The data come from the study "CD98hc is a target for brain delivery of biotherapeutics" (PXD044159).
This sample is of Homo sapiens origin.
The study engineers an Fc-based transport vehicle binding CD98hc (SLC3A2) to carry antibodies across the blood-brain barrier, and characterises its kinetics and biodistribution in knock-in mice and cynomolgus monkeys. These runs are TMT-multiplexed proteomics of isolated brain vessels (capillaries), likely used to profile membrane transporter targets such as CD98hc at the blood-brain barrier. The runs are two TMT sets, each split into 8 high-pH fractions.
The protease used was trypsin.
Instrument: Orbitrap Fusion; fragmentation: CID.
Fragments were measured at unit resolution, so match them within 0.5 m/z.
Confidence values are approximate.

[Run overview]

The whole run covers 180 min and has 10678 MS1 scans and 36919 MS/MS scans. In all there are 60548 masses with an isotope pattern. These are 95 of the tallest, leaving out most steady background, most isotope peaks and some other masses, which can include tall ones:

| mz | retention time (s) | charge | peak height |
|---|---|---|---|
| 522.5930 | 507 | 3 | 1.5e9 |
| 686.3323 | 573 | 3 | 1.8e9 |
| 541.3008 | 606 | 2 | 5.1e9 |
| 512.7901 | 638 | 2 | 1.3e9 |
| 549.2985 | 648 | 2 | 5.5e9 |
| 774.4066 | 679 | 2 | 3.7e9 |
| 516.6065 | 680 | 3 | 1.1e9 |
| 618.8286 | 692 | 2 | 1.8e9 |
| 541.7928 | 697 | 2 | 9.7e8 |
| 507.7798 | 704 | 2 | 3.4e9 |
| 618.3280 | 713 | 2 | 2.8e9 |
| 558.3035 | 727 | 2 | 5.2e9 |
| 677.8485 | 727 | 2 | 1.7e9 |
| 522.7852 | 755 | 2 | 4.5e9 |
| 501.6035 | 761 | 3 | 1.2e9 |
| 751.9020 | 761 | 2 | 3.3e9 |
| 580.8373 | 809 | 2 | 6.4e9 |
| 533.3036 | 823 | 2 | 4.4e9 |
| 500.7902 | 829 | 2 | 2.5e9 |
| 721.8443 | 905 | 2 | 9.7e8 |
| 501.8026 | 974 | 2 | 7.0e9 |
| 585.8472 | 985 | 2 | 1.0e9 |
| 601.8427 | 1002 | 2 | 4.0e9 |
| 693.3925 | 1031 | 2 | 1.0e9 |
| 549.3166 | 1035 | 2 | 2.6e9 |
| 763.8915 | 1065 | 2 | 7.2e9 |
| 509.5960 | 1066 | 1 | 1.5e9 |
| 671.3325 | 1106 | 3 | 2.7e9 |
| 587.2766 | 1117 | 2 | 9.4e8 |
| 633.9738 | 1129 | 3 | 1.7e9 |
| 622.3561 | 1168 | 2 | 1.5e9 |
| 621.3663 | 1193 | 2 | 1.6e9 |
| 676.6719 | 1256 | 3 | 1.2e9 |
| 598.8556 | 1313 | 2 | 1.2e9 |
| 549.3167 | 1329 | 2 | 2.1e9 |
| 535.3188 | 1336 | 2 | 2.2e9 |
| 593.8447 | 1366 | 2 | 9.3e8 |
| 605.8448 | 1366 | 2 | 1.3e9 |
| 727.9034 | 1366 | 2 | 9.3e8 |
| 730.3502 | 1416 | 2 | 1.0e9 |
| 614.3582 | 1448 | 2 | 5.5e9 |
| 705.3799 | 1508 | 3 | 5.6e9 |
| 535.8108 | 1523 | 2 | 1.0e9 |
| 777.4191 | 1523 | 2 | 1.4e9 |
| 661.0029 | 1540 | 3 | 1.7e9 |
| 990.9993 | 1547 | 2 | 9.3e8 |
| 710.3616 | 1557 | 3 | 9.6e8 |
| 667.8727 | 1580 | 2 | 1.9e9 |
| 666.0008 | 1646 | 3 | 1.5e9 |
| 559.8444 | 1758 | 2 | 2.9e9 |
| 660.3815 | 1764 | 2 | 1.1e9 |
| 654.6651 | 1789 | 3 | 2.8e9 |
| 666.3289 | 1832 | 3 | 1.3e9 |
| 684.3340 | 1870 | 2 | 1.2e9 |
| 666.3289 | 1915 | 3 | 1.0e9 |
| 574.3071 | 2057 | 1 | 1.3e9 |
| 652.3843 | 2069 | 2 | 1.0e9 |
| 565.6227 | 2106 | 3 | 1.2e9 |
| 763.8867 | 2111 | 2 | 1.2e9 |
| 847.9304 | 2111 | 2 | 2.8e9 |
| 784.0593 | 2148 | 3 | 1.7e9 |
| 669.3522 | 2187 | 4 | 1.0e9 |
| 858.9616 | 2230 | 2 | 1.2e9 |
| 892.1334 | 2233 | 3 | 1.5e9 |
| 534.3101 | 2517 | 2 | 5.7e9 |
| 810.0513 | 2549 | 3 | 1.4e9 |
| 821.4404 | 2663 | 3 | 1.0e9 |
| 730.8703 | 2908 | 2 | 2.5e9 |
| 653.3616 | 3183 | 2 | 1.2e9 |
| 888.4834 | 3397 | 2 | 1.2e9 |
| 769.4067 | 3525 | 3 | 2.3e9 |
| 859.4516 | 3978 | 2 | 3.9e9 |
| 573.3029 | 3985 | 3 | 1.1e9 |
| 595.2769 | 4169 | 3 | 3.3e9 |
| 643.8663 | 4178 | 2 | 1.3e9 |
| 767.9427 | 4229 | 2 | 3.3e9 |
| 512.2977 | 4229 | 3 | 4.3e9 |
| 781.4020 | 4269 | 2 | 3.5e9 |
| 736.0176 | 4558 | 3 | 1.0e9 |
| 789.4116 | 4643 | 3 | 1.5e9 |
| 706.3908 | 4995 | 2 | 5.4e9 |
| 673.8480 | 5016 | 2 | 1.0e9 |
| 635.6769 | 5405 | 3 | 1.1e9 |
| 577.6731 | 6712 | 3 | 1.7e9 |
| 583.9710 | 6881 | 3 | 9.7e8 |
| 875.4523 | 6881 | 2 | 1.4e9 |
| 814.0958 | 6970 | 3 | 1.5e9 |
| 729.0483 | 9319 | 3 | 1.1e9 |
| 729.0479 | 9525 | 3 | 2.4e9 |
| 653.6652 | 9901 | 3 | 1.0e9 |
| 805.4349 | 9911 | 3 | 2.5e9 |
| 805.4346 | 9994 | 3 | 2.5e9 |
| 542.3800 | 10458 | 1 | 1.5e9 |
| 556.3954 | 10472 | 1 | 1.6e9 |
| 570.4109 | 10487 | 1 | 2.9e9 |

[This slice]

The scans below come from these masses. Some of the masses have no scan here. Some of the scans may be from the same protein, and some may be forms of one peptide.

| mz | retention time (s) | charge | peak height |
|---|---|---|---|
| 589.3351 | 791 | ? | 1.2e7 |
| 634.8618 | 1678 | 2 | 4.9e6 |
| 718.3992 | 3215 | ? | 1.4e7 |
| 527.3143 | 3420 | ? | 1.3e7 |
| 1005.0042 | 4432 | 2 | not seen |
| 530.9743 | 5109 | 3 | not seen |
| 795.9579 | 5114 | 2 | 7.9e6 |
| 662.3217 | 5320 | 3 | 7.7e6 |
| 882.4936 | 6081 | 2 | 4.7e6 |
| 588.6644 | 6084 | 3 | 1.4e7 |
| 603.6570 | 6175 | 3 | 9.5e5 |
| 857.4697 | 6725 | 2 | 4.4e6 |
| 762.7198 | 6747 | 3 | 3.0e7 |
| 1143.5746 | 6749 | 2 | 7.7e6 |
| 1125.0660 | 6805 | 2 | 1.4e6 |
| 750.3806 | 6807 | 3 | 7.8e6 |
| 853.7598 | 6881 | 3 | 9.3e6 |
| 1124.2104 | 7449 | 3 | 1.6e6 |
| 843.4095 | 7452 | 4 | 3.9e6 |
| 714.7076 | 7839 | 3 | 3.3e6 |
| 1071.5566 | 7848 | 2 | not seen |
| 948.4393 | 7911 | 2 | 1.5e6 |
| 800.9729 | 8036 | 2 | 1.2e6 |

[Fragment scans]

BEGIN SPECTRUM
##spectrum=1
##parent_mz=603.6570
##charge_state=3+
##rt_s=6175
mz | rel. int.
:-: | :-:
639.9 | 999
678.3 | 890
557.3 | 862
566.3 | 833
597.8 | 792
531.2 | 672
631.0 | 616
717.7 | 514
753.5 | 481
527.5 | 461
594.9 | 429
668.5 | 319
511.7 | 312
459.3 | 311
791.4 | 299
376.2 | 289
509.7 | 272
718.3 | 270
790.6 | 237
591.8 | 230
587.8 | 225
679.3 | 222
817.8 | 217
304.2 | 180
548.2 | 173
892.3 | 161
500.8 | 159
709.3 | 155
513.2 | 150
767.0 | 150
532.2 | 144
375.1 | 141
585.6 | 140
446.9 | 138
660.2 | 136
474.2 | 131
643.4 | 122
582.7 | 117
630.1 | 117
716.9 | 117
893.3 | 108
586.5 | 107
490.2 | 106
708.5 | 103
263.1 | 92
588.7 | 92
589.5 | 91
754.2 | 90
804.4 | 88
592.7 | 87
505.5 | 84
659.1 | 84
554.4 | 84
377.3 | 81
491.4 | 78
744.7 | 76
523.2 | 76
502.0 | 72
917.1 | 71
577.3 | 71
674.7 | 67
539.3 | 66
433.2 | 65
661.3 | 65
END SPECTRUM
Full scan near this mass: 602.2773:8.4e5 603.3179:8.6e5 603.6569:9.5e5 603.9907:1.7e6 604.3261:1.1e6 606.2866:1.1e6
Peak identities: 304.2 = y2 | 375.1 = y3 | 474.2 = y4 | 531.2 = y5 | 678.3 = y6 | 791.4 = y7 | 446.9 = y8²⁺ | 804.4 = b5 | 509.7 = b7²⁺ | 566.3 = b8²⁺ | 639.9 = b9²⁺ | 668.5 = b10²⁺ | 753.5 = b12²⁺ | 817.8 = b13²⁺ | 513.2 = y5-H2O | 660.2 = y6-H2O | 500.8 = b7-H2O²⁺ | 557.3 = b8-H2O²⁺ | 631.0 = b9-H2O²⁺ | 459.3 = a2 | 597.8 = p-H2O³⁺ | 532.2 = y5 13C | 679.3 = y6 13C
Rank 1: K[TMT6plex]EDDSLTIFGVAER (95%)

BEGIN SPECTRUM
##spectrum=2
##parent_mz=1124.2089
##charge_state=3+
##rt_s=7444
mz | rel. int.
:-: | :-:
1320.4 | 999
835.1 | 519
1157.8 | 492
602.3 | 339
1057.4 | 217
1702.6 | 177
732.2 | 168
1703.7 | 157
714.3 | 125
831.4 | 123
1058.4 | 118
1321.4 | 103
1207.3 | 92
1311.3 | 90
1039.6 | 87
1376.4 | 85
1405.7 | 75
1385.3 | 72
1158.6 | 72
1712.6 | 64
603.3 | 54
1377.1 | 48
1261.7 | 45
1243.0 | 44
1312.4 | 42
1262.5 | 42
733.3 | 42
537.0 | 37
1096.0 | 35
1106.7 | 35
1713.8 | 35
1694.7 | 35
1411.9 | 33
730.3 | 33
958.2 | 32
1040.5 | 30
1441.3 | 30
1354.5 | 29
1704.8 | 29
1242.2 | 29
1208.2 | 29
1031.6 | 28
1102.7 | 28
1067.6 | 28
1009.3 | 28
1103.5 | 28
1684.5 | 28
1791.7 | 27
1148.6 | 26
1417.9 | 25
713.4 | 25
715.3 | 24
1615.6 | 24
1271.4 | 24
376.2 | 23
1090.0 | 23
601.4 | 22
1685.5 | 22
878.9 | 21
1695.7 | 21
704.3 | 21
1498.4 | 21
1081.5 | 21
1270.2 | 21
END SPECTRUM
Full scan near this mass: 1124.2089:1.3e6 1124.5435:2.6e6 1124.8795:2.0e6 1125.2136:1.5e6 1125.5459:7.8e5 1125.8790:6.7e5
Peak identities: 376.2 = y1 | 602.3 = y3 | 730.3 = y4 | 831.4 = y5 | 1031.6 = y7 | 601.4 = y9²⁺ | 835.1 = y14²⁺ | 1157.8 = y21²⁺ | 1207.3 = y22²⁺ | 1320.4 = y24²⁺ | 1405.7 = y26²⁺ | 732.2 = b8 | 958.2 = b10 | 1057.4 = b11 | 1354.5 = b14 | 1615.6 = b17 | 1702.6 = b18 | 1498.4 = b31²⁺ | 713.4 = y4-NH3 | 1148.6 = y21-H2O²⁺ | 1311.3 = y24-H2O²⁺ | 714.3 = b8-H2O | 1261.7 = b27-H2O²⁺ | 704.3 = a8 | 1376.4 = y25²⁺ or b29-H2O²⁺ | 603.3 = y3 13C | 715.3 = b8-H2O 13C | 733.3 = b8 13C | 1058.4 = b11 13C | 1703.7 = b18 13C
Rank 1: SC[Carbamidomethyl]DGAAGLPEVPAESSSSPPGSEVASLTQPEK[TMT6plex] (99%)

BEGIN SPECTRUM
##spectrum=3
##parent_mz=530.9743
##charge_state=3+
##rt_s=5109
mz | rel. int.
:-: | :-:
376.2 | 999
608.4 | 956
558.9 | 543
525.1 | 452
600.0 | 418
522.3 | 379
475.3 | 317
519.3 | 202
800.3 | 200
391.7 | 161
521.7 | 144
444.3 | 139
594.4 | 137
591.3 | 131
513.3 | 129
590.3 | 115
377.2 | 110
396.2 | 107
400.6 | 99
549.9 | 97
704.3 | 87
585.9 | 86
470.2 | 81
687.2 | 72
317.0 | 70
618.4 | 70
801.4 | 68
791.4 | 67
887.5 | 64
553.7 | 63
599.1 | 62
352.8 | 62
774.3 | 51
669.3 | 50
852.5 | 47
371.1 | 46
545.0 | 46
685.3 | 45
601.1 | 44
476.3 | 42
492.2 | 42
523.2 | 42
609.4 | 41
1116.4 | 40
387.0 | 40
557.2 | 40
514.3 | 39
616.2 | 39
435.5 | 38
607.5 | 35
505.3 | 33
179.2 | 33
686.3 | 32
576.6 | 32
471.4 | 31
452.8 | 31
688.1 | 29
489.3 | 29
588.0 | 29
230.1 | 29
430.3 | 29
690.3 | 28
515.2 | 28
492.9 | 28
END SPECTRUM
Peak identities: 376.2 = y1 | 475.3 = y2 | 590.3 = y3 | 704.3 = y4 | 791.4 = y5 | 396.2 = y5²⁺ | 452.8 = y6²⁺ | 800.3 = b5 | 400.6 = b5²⁺ | 1116.4 = b8 | 558.9 = b8²⁺ | 608.4 = b9²⁺ | 774.3 = y5-NH3 | 669.3 = b4-H2O | 391.7 = b5-H2O²⁺ | 549.9 = b8-H2O²⁺ | 525.1 = p-H2O³⁺ | 377.2 = y1 13C | 476.3 = y2 13C | 801.4 = b5 13C
Rank 1: [TMT6plex]-ELQSLSNDVK[TMT6plex] (99%)

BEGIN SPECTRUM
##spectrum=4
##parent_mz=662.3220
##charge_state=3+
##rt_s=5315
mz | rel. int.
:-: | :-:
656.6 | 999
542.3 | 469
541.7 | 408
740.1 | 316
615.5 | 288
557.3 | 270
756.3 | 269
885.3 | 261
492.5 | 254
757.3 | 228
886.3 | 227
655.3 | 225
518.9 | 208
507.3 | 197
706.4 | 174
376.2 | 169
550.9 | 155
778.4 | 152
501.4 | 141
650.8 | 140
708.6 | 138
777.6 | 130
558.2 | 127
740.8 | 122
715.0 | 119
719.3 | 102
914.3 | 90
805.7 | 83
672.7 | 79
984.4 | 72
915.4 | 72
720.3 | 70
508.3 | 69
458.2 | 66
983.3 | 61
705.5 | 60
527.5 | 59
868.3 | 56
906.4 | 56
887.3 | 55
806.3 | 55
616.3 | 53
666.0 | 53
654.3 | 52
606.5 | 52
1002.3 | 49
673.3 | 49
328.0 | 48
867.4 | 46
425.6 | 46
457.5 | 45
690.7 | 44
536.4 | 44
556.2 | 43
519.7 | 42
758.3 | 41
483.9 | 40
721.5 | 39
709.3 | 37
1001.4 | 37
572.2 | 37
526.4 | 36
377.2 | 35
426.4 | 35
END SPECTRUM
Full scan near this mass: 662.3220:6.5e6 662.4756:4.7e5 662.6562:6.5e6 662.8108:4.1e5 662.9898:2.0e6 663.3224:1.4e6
Peak identities: 558.2 = y4 | 655.3 = y5 | 756.3 = y6 | 885.3 = y7 | 984.4 = y8 | 536.4 = y9²⁺ | 715.0 = y12²⁺ | 557.3 = b3 | 654.3 = b4 | 914.3 = b6 | 1001.4 = b7 | 501.4 = b7²⁺ | 550.9 = b8²⁺ | 615.5 = b9²⁺ | 867.4 = y7-H2O | 541.7 = b8-H2O²⁺ | 492.5 = b7-H2O²⁺ or y8²⁺ | 656.6 = p-H2O³⁺
Rank 1: [TMT6plex]-DPDPPYSVETPYGYR (99%)

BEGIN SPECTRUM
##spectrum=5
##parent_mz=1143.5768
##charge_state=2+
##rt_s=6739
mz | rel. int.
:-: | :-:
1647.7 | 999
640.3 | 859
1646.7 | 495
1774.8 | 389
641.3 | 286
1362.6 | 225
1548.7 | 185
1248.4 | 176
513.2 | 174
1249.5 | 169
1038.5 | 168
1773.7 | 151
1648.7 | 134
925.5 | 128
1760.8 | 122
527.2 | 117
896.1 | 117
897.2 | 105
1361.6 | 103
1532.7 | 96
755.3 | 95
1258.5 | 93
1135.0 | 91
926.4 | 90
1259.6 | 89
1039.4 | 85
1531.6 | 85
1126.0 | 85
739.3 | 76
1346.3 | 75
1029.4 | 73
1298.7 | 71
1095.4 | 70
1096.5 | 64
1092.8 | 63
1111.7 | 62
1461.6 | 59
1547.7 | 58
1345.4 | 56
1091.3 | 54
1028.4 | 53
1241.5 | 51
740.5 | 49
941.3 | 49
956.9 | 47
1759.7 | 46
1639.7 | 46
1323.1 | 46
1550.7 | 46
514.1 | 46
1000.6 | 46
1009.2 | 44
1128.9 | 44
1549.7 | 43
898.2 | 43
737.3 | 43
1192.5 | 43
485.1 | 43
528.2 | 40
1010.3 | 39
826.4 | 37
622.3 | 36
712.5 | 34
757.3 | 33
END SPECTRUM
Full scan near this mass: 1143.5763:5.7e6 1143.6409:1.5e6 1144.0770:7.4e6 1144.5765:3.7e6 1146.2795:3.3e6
Peak identities: 527.2 = y5 | 640.3 = y6 | 755.3 = y7 | 941.3 = y9 | 1028.4 = y10 | 1248.4 = y12 | 1361.6 = y13 | 1547.7 = y15 | 1773.7 = y17 | 1000.6 = y19²⁺ | 513.2 = b3 | 739.3 = b5 | 826.4 = b6 | 925.5 = b7 | 1038.5 = b8 | 1095.4 = b9 | 1258.5 = b10 | 1531.6 = b13 | 1646.7 = b14 | 1759.7 = b15 | 622.3 = y6-H2O | 737.3 = y7-H2O | 485.1 = a3 | 514.1 = b3 13C | 528.2 = y5 13C | 641.3 = y6 13C | 926.4 = b7 13C | 1039.4 = b8 13C | 1249.5 = y12 13C | 1259.6 = b10 13C | 1532.7 = b13 13C
Rank 1: [TMT6plex]-GPEPESVIGYSGEDLPSAPR (99%)

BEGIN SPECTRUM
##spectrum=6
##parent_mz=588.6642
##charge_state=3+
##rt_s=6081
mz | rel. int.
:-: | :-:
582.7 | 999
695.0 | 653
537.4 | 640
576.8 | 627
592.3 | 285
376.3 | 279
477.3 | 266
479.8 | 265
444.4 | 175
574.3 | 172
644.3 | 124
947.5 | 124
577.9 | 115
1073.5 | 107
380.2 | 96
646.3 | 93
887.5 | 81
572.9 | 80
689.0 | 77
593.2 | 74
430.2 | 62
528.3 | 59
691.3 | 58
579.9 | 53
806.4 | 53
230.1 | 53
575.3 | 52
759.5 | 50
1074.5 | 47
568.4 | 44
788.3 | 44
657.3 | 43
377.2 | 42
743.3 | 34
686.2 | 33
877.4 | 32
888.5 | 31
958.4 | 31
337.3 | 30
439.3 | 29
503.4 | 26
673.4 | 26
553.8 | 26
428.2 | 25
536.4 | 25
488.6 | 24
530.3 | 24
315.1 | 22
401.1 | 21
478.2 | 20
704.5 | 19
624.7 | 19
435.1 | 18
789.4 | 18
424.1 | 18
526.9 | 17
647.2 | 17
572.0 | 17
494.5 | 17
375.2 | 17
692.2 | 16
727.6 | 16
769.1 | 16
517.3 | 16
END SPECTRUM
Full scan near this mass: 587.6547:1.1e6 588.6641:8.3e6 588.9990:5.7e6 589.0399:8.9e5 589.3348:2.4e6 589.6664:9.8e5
Peak identities: 376.3 = y1 | 477.3 = y2 | 592.3 = y3 | 691.3 = y4 | 806.4 = y5 | 877.4 = y6 | 439.3 = y6²⁺ | 503.4 = y7²⁺ | 430.2 = b2 | 517.3 = b3 | 646.3 = b4 | 759.5 = b5 | 380.2 = b5²⁺ | 887.5 = b6 | 444.4 = b6²⁺ | 958.4 = b7 | 479.8 = b7²⁺ | 1073.5 = b8 | 537.4 = b8²⁺ | 644.3 = b10²⁺ | 695.0 = b11²⁺ | 574.3 = y3-H2O | 673.4 = y4-H2O | 788.3 = y5-H2O | 528.3 = b8-H2O²⁺ | 582.7 = p-H2O³⁺ | 377.2 = y1 13C | 478.2 = y2 13C | 593.2 = y3 13C | 647.2 = b4 13C | 692.2 = y4 13C | 789.4 = y5-H2O 13C | 888.5 = b6 13C | 1074.5 = b8 13C
Rank 1: [TMT6plex]-SISELQADVDTK[TMT6plex] (99%)

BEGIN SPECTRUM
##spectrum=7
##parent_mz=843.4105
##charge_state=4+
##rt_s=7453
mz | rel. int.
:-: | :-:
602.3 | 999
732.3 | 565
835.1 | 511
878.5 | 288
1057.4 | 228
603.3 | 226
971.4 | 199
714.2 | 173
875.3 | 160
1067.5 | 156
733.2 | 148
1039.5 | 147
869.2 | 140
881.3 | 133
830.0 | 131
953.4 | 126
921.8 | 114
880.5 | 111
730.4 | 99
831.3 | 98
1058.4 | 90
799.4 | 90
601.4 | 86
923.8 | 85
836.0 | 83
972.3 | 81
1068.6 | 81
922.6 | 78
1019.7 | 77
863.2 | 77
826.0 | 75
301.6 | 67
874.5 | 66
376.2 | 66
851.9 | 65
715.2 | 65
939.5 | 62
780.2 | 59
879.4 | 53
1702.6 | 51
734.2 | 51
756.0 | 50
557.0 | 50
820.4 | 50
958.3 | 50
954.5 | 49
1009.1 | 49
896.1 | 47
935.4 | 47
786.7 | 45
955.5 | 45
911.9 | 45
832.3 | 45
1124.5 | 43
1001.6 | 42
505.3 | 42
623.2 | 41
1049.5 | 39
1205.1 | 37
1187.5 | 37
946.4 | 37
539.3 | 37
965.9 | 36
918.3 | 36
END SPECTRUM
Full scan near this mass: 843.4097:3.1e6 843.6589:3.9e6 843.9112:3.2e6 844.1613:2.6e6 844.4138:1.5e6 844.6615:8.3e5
Same neutral mass as scan 2, in a different charge state and at about the same time. The peaks in common include that scan's b11, b18, y1, y3, y4, y5, y9²⁺ and y14²⁺.
Peak identities: 376.2 = y1 | 505.3 = y2 | 602.3 = y3 | 730.4 = y4 | 831.3 = y5 | 601.4 = y9²⁺ | 835.1 = y14²⁺ | 878.5 = y15²⁺ | 921.8 = y16²⁺ | 965.9 = y17²⁺ | 1009.1 = y18²⁺ | 732.3 = b8 | 958.3 = b10 | 1057.4 = b11 | 1702.6 = b18 | 851.9 = b18²⁺ | 714.2 = b8-H2O | 756.0 = b16-H2O²⁺ | 799.4 = b17-H2O²⁺ | 1205.1 = b26-H2O²⁺ | 603.3 = y3 13C | 715.2 = b8-H2O 13C | 733.2 = b8 13C | 832.3 = y5 13C | 1058.4 = b11 13C
Rank 1: SC[Carbamidomethyl]DGAAGLPEVPAESSSSPPGSEVASLTQPEK[TMT6plex] (90%)

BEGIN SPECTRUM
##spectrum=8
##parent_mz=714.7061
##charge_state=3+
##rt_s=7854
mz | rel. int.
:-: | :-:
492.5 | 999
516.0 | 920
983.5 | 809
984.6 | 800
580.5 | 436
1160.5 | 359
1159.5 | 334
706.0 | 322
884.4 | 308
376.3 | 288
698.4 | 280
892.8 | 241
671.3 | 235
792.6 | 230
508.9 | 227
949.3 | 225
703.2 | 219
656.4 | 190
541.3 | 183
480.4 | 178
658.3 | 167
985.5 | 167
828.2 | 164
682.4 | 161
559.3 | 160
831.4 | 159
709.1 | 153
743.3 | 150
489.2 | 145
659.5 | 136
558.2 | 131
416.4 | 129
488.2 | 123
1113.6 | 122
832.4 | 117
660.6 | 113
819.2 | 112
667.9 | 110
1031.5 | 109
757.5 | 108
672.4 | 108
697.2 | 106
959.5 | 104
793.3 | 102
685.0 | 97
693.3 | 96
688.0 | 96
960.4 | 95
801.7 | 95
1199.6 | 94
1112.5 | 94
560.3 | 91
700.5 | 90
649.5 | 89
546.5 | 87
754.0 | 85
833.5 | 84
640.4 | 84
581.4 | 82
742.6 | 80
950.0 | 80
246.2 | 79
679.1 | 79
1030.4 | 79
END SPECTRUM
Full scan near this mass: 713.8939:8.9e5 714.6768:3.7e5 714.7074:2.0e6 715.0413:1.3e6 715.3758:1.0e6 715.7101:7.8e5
Peak identities: 246.2 = y2 | 488.2 = y4 | 559.3 = y5 | 658.3 = y6 | 757.5 = y7 | 983.5 = y9 | 492.5 = y9²⁺ | 1112.5 = y10 | 656.4 = y12²⁺ | 671.3 = b4 | 831.4 = b5 | 959.5 = b6 | 1030.4 = b7 | 516.0 = b7²⁺ | 1159.5 = b8 | 580.5 = b8²⁺ | 693.3 = b10²⁺ | 743.3 = b11²⁺ | 828.2 = b13²⁺ | 949.3 = b15²⁺ | 541.3 = y5-H2O or b3-NH3 | 792.6 = b12²⁺ or y14²⁺ | 892.8 = y16²⁺ or b14²⁺ | 672.4 = b4 13C
Rank 1: [TMT6plex]-QAELC[Carbamidomethyl]QAEPEVVAELAR (99%)

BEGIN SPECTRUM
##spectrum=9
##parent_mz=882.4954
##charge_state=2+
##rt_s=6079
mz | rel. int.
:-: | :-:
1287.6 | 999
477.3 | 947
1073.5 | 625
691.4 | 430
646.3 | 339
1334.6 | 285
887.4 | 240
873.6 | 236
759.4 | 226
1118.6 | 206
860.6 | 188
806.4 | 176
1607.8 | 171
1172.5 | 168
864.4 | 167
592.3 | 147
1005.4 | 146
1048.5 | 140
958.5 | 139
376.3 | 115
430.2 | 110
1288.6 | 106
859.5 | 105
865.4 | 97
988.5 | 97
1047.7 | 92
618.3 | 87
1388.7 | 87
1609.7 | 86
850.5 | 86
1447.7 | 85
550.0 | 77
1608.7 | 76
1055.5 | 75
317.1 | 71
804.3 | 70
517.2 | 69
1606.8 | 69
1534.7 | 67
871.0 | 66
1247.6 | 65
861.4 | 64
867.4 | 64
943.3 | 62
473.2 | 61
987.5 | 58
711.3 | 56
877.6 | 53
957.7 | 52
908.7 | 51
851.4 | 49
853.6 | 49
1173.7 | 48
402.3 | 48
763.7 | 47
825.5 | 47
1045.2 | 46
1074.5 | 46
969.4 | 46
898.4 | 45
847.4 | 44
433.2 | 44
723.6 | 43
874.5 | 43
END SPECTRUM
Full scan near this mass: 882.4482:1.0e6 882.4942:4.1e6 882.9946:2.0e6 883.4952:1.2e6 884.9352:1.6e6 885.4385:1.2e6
The same neutral mass as scan 6, at another charge and at about the same time. The peaks in common include scan 6's b6, b7, b8, y1, y2, y3, y4 and y5.
Peak identities: 376.3 = y1 | 477.3 = y2 | 592.3 = y3 | 691.4 = y4 | 806.4 = y5 | 1005.4 = y7 | 1118.6 = y8 | 1247.6 = y9 | 1334.6 = y10 | 1447.7 = y11 | 317.1 = b1 | 430.2 = b2 | 517.2 = b3 | 646.3 = b4 | 759.4 = b5 | 887.4 = b6 | 958.5 = b7 | 1073.5 = b8 | 1172.5 = b9 | 1287.6 = b10 | 1388.7 = b11 | 987.5 = y7-H2O | 988.5 = y7-NH3 | 1055.5 = b8-H2O | 402.3 = a2 | 618.3 = a4 | 859.5 = y6-H2O or a6 | 873.6 = p-H2O²⁺ | 1074.5 = b8 13C | 1173.7 = b9 13C | 1288.6 = b10 13C
Rank 1: [TMT6plex]-SISELQADVDTK[TMT6plex] (99%)

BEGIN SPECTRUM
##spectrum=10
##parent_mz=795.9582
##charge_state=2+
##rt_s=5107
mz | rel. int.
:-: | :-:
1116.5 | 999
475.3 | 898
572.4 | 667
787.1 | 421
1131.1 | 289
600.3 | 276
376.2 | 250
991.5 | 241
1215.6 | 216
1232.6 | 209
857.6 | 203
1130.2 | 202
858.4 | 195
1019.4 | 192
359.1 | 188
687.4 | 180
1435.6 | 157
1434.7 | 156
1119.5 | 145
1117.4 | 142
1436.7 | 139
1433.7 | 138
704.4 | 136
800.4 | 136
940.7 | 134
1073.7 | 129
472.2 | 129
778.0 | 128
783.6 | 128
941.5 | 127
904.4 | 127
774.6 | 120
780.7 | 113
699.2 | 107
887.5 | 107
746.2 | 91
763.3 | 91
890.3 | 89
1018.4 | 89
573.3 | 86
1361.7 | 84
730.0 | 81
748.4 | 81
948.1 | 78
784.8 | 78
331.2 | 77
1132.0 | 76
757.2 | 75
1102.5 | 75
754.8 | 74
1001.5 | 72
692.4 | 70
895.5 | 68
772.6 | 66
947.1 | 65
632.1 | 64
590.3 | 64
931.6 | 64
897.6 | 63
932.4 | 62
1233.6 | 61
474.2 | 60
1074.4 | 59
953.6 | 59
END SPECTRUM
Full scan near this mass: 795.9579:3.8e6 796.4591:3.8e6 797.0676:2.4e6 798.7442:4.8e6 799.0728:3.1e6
The same neutral mass as scan 3, at another charge and at about the same time. Shared peaks include that scan's b5, b8, y1, y2, y3 and y4.
Peak identities: 376.2 = y1 | 475.3 = y2 | 590.3 = y3 | 704.4 = y4 | 904.4 = y6 | 991.5 = y7 | 1119.5 = y8 | 1232.6 = y9 | 359.1 = b1 | 472.2 = b2 | 600.3 = b3 | 687.4 = b4 | 800.4 = b5 | 887.5 = b6 | 1001.5 = b7 | 1116.5 = b8 | 1215.6 = b9 | 1102.5 = y8-NH3 | 331.2 = a1 | 572.4 = a3 | 787.1 = p-H2O²⁺ | 1117.4 = b8 13C | 1233.6 = y9 13C
Rank 1: [TMT6plex]-ELQSLSNDVK[TMT6plex] (99%)

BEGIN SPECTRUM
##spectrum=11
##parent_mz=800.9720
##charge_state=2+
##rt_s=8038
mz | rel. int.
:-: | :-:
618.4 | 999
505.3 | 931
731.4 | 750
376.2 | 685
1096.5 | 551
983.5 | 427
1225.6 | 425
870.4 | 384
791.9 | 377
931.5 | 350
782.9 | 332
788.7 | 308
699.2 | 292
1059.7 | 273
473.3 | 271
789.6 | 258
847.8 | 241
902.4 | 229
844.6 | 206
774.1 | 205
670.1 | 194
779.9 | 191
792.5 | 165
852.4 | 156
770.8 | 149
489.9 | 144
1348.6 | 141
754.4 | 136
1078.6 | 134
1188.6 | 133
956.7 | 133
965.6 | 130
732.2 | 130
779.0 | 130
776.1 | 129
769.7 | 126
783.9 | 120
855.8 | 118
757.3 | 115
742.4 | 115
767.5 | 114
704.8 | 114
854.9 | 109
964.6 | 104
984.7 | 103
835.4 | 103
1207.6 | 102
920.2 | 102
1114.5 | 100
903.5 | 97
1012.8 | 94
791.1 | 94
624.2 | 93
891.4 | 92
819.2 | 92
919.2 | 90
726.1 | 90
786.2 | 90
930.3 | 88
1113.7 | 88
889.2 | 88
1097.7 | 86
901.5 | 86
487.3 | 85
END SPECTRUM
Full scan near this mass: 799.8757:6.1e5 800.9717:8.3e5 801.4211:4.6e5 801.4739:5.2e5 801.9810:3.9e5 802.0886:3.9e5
Peak identities: 376.2 = y1 | 505.3 = y2 | 618.4 = y3 | 731.4 = y4 | 844.6 = y5 | 931.5 = y6 | 1059.7 = y7 | 1188.6 = y8 | 757.3 = b7 | 870.4 = b8 | 983.5 = b9 | 1096.5 = b10 | 1225.6 = b11 | 487.3 = y2-H2O | 852.4 = b8-H2O | 1078.6 = b10-H2O | 1207.6 = b11-H2O | 791.9 = p-H2O²⁺ | 732.2 = y4 13C | 984.7 = b9 13C | 1097.7 = b10 13C
Rank 1: IGELEQSLLLEK[TMT6plex] (99%)

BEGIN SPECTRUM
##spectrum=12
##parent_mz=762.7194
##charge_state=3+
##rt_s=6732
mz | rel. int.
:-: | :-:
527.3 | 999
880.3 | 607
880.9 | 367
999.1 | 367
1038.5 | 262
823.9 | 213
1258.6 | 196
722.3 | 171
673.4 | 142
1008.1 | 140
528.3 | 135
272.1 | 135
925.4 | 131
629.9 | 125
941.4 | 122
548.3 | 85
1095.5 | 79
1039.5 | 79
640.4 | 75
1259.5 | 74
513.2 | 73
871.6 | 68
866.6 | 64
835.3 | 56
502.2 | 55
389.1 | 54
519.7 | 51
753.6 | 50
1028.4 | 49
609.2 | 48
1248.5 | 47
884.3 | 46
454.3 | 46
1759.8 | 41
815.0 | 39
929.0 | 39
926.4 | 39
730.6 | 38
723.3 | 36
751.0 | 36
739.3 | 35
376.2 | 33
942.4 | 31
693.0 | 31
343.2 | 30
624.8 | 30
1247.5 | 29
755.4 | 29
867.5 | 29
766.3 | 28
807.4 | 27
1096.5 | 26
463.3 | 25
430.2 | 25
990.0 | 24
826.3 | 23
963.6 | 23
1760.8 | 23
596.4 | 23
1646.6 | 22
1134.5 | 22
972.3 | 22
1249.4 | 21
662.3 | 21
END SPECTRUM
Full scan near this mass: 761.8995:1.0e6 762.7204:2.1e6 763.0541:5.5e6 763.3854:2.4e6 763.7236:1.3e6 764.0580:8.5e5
Same neutral mass as scan 5, at another charge and at about the same time. Shared peaks include that scan's b14, b15, y5, y6, y7, y9, y10 and y12.
Peak identities: 272.1 = y2 | 343.2 = y3 | 430.2 = y4 | 527.3 = y5 | 640.4 = y6 | 755.4 = y7 | 884.3 = y8 | 941.4 = y9 | 1028.4 = y10 | 596.4 = y11²⁺ | 1248.5 = y12 | 624.8 = y12²⁺ | 513.2 = b3 | 739.3 = b5 | 826.3 = b6 | 925.4 = b7 | 1038.5 = b8 | 1095.5 = b9 | 548.3 = b9²⁺ | 1258.6 = b10 | 629.9 = b10²⁺ | 673.4 = b11²⁺ | 766.3 = b13²⁺ | 1646.6 = b14 | 823.9 = b14²⁺ | 1759.8 = b15 | 880.3 = b15²⁺ | 929.0 = b16²⁺ | 1008.1 = b18²⁺ | 693.0 = b12-H2O²⁺ | 815.0 = b14-H2O²⁺ | 871.6 = b15-H2O²⁺ | 963.6 = b17-H2O²⁺ | 999.1 = b18-H2O²⁺ | 528.3 = y5 13C | 926.4 = b7 13C | 942.4 = y9 13C | 1039.5 = b8 13C | 1096.5 = b9 13C | 1249.4 = y12 13C | 1259.5 = b10 13C | 1760.8 = b15 13C
Rank 1: [TMT6plex]-GPEPESVIGYSGEDLPSAPR (99%)

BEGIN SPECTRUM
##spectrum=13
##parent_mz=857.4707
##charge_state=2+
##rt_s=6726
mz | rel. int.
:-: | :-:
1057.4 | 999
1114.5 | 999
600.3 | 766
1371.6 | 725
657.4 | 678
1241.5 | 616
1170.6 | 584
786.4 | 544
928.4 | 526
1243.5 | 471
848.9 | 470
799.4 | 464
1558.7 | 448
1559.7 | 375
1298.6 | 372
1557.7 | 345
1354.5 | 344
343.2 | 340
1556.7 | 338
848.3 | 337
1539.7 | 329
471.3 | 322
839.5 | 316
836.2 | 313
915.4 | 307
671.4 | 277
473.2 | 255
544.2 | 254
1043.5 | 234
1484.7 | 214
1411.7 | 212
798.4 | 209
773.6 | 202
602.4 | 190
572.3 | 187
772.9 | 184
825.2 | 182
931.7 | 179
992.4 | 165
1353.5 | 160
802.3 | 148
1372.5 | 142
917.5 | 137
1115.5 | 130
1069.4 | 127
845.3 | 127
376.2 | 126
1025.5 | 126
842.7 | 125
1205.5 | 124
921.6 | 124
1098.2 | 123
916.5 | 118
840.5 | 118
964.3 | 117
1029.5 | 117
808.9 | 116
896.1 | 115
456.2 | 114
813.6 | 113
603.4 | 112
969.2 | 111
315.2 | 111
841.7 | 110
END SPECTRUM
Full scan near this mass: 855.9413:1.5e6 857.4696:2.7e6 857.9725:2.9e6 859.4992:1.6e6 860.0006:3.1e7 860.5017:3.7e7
Peak identities: 473.2 = y4 | 544.2 = y5 | 657.4 = y6 | 786.4 = y7 | 915.4 = y8 | 1043.5 = y9 | 1114.5 = y10 | 1243.5 = y11 | 1371.6 = y12 | 343.2 = b1 | 471.3 = b2 | 600.3 = b3 | 671.4 = b4 | 799.4 = b5 | 928.4 = b6 | 1057.4 = b7 | 1170.6 = b8 | 1241.5 = b9 | 1298.6 = b10 | 1411.7 = b11 | 1539.7 = b12 | 456.2 = y4-NH3 | 1025.5 = y9-H2O | 1353.5 = y12-H2O | 315.2 = a1 | 572.3 = a3 | 1029.5 = a7 | 848.3 = p-H2O²⁺ | 916.5 = y8 13C | 1115.5 = y10 13C | 1372.5 = y12 13C
Rank 1: [TMT6plex]-LQEAQEELAGLQR (99%)

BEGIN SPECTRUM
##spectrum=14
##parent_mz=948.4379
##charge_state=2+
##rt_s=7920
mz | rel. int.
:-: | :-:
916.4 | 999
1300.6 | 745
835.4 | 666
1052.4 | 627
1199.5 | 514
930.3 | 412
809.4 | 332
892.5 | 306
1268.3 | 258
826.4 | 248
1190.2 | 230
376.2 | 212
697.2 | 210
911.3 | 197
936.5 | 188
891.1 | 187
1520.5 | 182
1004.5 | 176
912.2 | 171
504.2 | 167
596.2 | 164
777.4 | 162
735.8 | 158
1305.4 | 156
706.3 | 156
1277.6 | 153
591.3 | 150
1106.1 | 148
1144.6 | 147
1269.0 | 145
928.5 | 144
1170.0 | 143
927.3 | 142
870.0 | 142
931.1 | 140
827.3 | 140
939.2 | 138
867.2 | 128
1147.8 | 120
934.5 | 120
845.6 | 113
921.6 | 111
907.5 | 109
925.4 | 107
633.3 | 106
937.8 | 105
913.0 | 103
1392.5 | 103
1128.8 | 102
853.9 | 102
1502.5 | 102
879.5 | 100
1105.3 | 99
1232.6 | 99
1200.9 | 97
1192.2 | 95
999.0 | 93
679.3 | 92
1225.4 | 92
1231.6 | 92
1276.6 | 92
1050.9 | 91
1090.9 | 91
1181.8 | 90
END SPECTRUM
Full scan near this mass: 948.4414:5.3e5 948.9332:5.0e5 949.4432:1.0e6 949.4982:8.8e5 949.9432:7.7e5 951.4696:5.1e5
Peak identities: 376.2 = y1 | 504.2 = y2 | 591.3 = y3 | 706.3 = y4 | 777.4 = y5 | 892.5 = y6 | 1052.4 = y7 | 1199.5 = y8 | 1300.6 = y9 | 735.8 = y11²⁺ | 809.4 = y12²⁺ | 891.1 = y13²⁺ | 596.2 = b5 | 697.2 = b6 | 1004.5 = b8 | 1305.4 = b11 | 1392.5 = b12 | 1520.5 = b13 | 679.3 = b6-H2O | 826.4 = b7-H2O | 1502.5 = b13-H2O | 827.3 = b7-H2O 13C
Rank 1: DYFGLTFC[Carbamidomethyl]DADSQK[TMT6plex] (99%)

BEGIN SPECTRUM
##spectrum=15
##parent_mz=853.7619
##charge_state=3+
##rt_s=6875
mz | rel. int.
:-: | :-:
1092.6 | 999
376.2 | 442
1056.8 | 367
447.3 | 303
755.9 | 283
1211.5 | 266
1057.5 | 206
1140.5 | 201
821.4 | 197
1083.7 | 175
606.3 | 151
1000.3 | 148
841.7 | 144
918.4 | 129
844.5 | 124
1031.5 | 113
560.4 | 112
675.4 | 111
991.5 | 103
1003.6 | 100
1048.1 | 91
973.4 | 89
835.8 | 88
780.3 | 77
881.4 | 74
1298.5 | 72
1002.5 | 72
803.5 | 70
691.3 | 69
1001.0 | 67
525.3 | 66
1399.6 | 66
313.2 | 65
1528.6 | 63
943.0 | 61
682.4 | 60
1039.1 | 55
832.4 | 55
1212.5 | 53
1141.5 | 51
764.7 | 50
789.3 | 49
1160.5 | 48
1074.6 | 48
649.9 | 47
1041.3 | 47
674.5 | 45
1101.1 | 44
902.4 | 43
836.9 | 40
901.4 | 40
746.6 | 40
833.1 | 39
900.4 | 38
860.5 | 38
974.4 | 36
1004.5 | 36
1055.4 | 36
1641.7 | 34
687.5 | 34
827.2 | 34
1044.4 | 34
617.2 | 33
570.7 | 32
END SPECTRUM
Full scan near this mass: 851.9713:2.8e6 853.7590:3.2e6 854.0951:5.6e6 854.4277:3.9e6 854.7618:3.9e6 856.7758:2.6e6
Peak identities: 376.2 = y1 | 447.3 = y2 | 560.4 = y3 | 675.4 = y4 | 803.5 = y5 | 918.4 = y6 | 1031.5 = y7 | 1160.5 = y8 | 1044.4 = y17²⁺ | 617.2 = b4 | 780.3 = b5 | 881.4 = b6 | 1041.3 = b7 | 1140.5 = b8 | 1211.5 = b9 | 606.3 = b9²⁺ | 1298.5 = b10 | 649.9 = b10²⁺ | 1399.6 = b11 | 1528.6 = b12 | 764.7 = b12²⁺ | 1641.7 = b13 | 821.4 = b13²⁺ | 943.0 = b15²⁺ | 1000.3 = b16²⁺ | 1056.8 = b17²⁺ | 1092.6 = b18²⁺ | 900.4 = y6-H2O | 901.4 = y6-NH3 | 691.3 = b11-H2O²⁺ | 755.9 = b12-H2O²⁺ | 991.5 = b16-H2O²⁺ | 1048.1 = b17-H2O²⁺ | 1083.7 = b18-H2O²⁺ | 1141.5 = b8 13C | 1212.5 = b9 13C
Rank 1: [TMT6plex]-DQGSYTC[Carbamidomethyl]VASTELDQDLAK[TMT6plex] (99%)

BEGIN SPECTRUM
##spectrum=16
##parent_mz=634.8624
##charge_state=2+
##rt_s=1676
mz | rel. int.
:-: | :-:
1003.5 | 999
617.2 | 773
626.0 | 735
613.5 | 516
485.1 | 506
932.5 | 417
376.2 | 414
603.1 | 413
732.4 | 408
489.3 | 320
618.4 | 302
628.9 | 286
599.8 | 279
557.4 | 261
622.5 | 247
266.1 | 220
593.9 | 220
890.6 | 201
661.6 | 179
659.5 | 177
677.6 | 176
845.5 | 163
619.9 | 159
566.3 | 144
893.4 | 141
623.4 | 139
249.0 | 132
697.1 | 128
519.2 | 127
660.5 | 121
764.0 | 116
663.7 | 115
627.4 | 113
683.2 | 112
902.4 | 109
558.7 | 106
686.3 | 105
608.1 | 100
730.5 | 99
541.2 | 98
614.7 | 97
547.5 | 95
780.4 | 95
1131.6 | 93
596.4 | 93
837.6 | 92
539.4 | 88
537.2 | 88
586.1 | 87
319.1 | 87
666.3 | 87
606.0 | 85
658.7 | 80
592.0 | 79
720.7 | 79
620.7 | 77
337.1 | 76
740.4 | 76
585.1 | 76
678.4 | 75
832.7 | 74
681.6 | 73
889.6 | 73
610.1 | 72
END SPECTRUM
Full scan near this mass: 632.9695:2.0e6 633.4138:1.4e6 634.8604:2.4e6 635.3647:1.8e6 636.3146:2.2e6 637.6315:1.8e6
Peak identities: 376.2 = y1 | 489.3 = y2 | 618.4 = y3 | 732.4 = y4 | 845.5 = y5 | 932.5 = y6 | 1003.5 = y7 | 1131.6 = y8 | 566.3 = y8²⁺ | 266.1 = b2 | 337.1 = b3 | 537.2 = b5 | 780.4 = b7 | 893.4 = b8 | 249.0 = b2-NH3 | 319.1 = b3-H2O | 519.2 = b5-H2O | 626.0 = p-H2O²⁺
Rank 1: HQASINELK[TMT6plex] (99%)

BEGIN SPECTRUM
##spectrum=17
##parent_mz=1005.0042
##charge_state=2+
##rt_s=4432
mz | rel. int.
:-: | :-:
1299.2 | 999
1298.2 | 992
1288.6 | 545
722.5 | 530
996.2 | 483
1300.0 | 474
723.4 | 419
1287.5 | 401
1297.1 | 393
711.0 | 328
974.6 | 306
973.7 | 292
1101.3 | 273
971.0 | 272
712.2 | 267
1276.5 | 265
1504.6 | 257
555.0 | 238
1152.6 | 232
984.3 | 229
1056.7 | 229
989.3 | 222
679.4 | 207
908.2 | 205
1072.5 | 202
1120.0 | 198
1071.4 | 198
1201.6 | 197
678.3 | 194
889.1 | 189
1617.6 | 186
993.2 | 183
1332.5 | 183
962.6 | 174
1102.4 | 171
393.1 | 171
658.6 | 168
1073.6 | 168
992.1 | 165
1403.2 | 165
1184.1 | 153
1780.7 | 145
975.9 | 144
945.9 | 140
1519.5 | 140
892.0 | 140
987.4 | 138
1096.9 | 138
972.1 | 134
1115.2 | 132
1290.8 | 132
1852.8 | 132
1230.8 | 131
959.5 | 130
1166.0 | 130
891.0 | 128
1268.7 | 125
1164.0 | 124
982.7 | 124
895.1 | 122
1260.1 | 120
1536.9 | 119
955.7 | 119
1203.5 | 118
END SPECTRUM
Peak identities: 678.3 = y5 | 908.2 = y7 | 1071.4 = y8 | 1287.5 = y10 | 393.1 = b1 | 722.5 = b4 | 1101.3 = b7 | 996.2 = p-H2O²⁺ | 1102.4 = b7 13C
Rank 1: [TMT6plex]-YLTDSEYTEGSTGK[TMT6plex] (90%)

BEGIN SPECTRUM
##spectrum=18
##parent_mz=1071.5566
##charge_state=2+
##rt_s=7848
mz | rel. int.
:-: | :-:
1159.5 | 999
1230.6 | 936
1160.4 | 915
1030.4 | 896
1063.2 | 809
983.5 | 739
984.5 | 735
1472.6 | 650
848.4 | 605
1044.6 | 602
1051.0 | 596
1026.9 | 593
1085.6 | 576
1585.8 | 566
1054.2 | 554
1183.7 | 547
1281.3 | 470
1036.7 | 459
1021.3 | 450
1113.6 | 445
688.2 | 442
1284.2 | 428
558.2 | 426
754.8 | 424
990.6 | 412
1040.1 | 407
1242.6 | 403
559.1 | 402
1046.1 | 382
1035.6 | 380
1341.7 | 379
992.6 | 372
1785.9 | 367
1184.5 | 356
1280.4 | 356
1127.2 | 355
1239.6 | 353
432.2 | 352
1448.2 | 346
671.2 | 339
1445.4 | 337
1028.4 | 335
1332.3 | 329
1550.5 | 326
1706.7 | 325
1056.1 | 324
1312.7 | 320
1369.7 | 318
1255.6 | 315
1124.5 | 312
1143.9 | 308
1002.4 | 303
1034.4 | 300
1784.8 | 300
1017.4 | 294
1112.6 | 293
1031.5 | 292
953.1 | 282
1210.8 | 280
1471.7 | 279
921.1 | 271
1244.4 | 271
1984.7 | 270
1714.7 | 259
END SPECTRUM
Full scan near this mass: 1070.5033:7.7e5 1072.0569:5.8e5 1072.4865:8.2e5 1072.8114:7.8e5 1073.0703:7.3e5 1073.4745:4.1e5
The same neutral mass as scan 8, in a different charge state and at about the same time. Recurring here: scan 8's b4, b7, b8, y9 and y10.
Peak identities: 983.5 = y9 | 1112.6 = y10 | 1183.7 = y11 | 1471.7 = y13 | 1784.8 = y16 | 558.2 = b3 | 671.2 = b4 | 1030.4 = b7 | 1159.5 = b8 | 1002.4 = a7 | 1031.5 = b7 13C | 1160.4 = b8 13C | 1785.9 = y16 13C
Rank 1: [TMT6plex]-QAELC[Carbamidomethyl]QAEPEVVAELAR (90%)

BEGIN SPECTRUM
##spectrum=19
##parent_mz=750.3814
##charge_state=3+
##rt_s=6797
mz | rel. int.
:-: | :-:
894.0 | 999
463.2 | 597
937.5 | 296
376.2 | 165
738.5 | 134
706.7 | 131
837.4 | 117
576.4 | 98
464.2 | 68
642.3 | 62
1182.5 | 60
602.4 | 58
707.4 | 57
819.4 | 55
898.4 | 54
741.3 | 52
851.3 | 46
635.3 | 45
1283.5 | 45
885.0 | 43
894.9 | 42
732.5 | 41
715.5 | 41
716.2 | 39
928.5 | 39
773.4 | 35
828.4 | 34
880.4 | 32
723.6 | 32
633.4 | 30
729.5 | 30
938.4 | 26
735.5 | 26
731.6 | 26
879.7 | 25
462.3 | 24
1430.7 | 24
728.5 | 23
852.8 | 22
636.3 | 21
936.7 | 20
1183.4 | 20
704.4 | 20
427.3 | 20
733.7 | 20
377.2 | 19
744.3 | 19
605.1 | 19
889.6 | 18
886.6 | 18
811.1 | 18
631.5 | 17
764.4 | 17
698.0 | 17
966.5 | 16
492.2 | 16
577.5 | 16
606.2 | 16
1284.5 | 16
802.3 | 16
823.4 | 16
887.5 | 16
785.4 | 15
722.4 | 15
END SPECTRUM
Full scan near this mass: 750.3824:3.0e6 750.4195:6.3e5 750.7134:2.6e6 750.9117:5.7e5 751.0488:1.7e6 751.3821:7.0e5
Peak identities: 376.2 = y1 | 463.2 = y2 | 576.4 = y3 | 704.4 = y4 | 819.4 = y5 | 966.5 = y6 | 635.3 = b3 | 851.3 = b5 | 938.4 = b6 | 1182.5 = b8 | 1283.5 = b9 | 642.3 = b9²⁺ | 1430.7 = b10 | 773.4 = b11²⁺ | 837.4 = b12²⁺ | 894.0 = b13²⁺ | 937.5 = b14²⁺ | 880.4 = y13-H2O²⁺ | 633.4 = b9-H2O²⁺ | 706.7 = b10-H2O²⁺ | 828.4 = b12-H2O²⁺ | 885.0 = b13-H2O²⁺ | 928.5 = b14-H2O²⁺ | 377.2 = y1 13C | 464.2 = y2 13C | 577.5 = y3 13C | 636.3 = b3 13C | 1183.4 = b8 13C | 1284.5 = b9 13C
Rank 1: [TMT6plex]-ELYSESDETFDQISK[TMT6plex] (99%)

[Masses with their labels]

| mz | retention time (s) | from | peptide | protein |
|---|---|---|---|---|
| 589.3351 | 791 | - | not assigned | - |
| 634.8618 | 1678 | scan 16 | HQASINELK[TMT6plex] | EPB41L1 |
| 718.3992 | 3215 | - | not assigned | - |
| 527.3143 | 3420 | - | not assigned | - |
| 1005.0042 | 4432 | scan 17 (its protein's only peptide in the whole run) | [TMT6plex]-YLTDSEYTEGSTGK[TMT6plex] | TRPV2 (rests on one peptide) |
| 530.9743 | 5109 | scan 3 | [TMT6plex]-ELQSLSNDVK[TMT6plex] | MMRN2 |
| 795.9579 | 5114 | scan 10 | [TMT6plex]-ELQSLSNDVK[TMT6plex] | MMRN2 |
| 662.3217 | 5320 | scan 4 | [TMT6plex]-DPDPPYSVETPYGYR | KANK2 |
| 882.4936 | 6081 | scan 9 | [TMT6plex]-SISELQADVDTK[TMT6plex] | MMRN2 |
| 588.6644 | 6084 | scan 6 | [TMT6plex]-SISELQADVDTK[TMT6plex] | MMRN2 |
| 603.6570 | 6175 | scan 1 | K[TMT6plex]EDDSLTIFGVAER | NFASC |
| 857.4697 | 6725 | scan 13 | [TMT6plex]-LQEAQEELAGLQR | CLIP2 |
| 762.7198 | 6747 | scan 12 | [TMT6plex]-GPEPESVIGYSGEDLPSAPR | a variant or close relative of NFASC |
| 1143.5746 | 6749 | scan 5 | [TMT6plex]-GPEPESVIGYSGEDLPSAPR | a variant or close relative of NFASC |
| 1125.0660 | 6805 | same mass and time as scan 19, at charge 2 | [TMT6plex]-ELYSESDETFDQISK[TMT6plex] | MMRN2 |
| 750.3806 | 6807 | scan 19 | [TMT6plex]-ELYSESDETFDQISK[TMT6plex] | MMRN2 |
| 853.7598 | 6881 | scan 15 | [TMT6plex]-DQGSYTC[Carbamidomethyl]VASTELDQDLAK[TMT6plex] | NFASC |
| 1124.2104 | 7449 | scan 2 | SC[Carbamidomethyl]DGAAGLPEVPAESSSSPPGSEVASLTQPEK[TMT6plex] | KANK2 |
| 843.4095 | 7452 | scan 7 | SC[Carbamidomethyl]DGAAGLPEVPAESSSSPPGSEVASLTQPEK[TMT6plex] | KANK2 |
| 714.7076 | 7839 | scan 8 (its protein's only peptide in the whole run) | [TMT6plex]-QAELC[Carbamidomethyl]QAEPEVVAELAR | WNT6 (rests on one peptide) |
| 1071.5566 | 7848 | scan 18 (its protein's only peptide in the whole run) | [TMT6plex]-QAELC[Carbamidomethyl]QAEPEVVAELAR | WNT6 (rests on one peptide) |
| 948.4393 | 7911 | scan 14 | DYFGLTFC[Carbamidomethyl]DADSQK[TMT6plex] | EPB41L1 |
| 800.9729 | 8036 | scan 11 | IGELEQSLLLEK[TMT6plex] | CLIP2 |

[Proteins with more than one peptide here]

- Scans 1, 5, 12 and 15: 3 peptides of Neurofascin (NFASC, O94856) or of its close relatives.
- Scans 2, 4 and 7: 2 peptides of KN motif and ankyrin repeat domain-containing protein 2 (KANK2, Q63ZY3). These scans cover residues 27-41 and 411-442 of its 851 residues.
- Scans 3, 6, 9, 10 and 19: 3 peptides of Multimerin-2 (MMRN2, Q9H8L6). These scans cover residues 325-336, 414-428 and 700-709 of its 949 residues.
- Scans 11 and 13: 2 peptides of CAP-Gly domain-containing linker protein 2 (CLIP2, Q9UDT6). These scans cover residues 470-481 and 689-701 of its 1046 residues.
- Scans 14 and 16: 2 peptides of Band 4.1-like protein 1 (EPB41L1, Q9H4G0). These scans cover residues 136-149 and 507-515 of its 881 residues.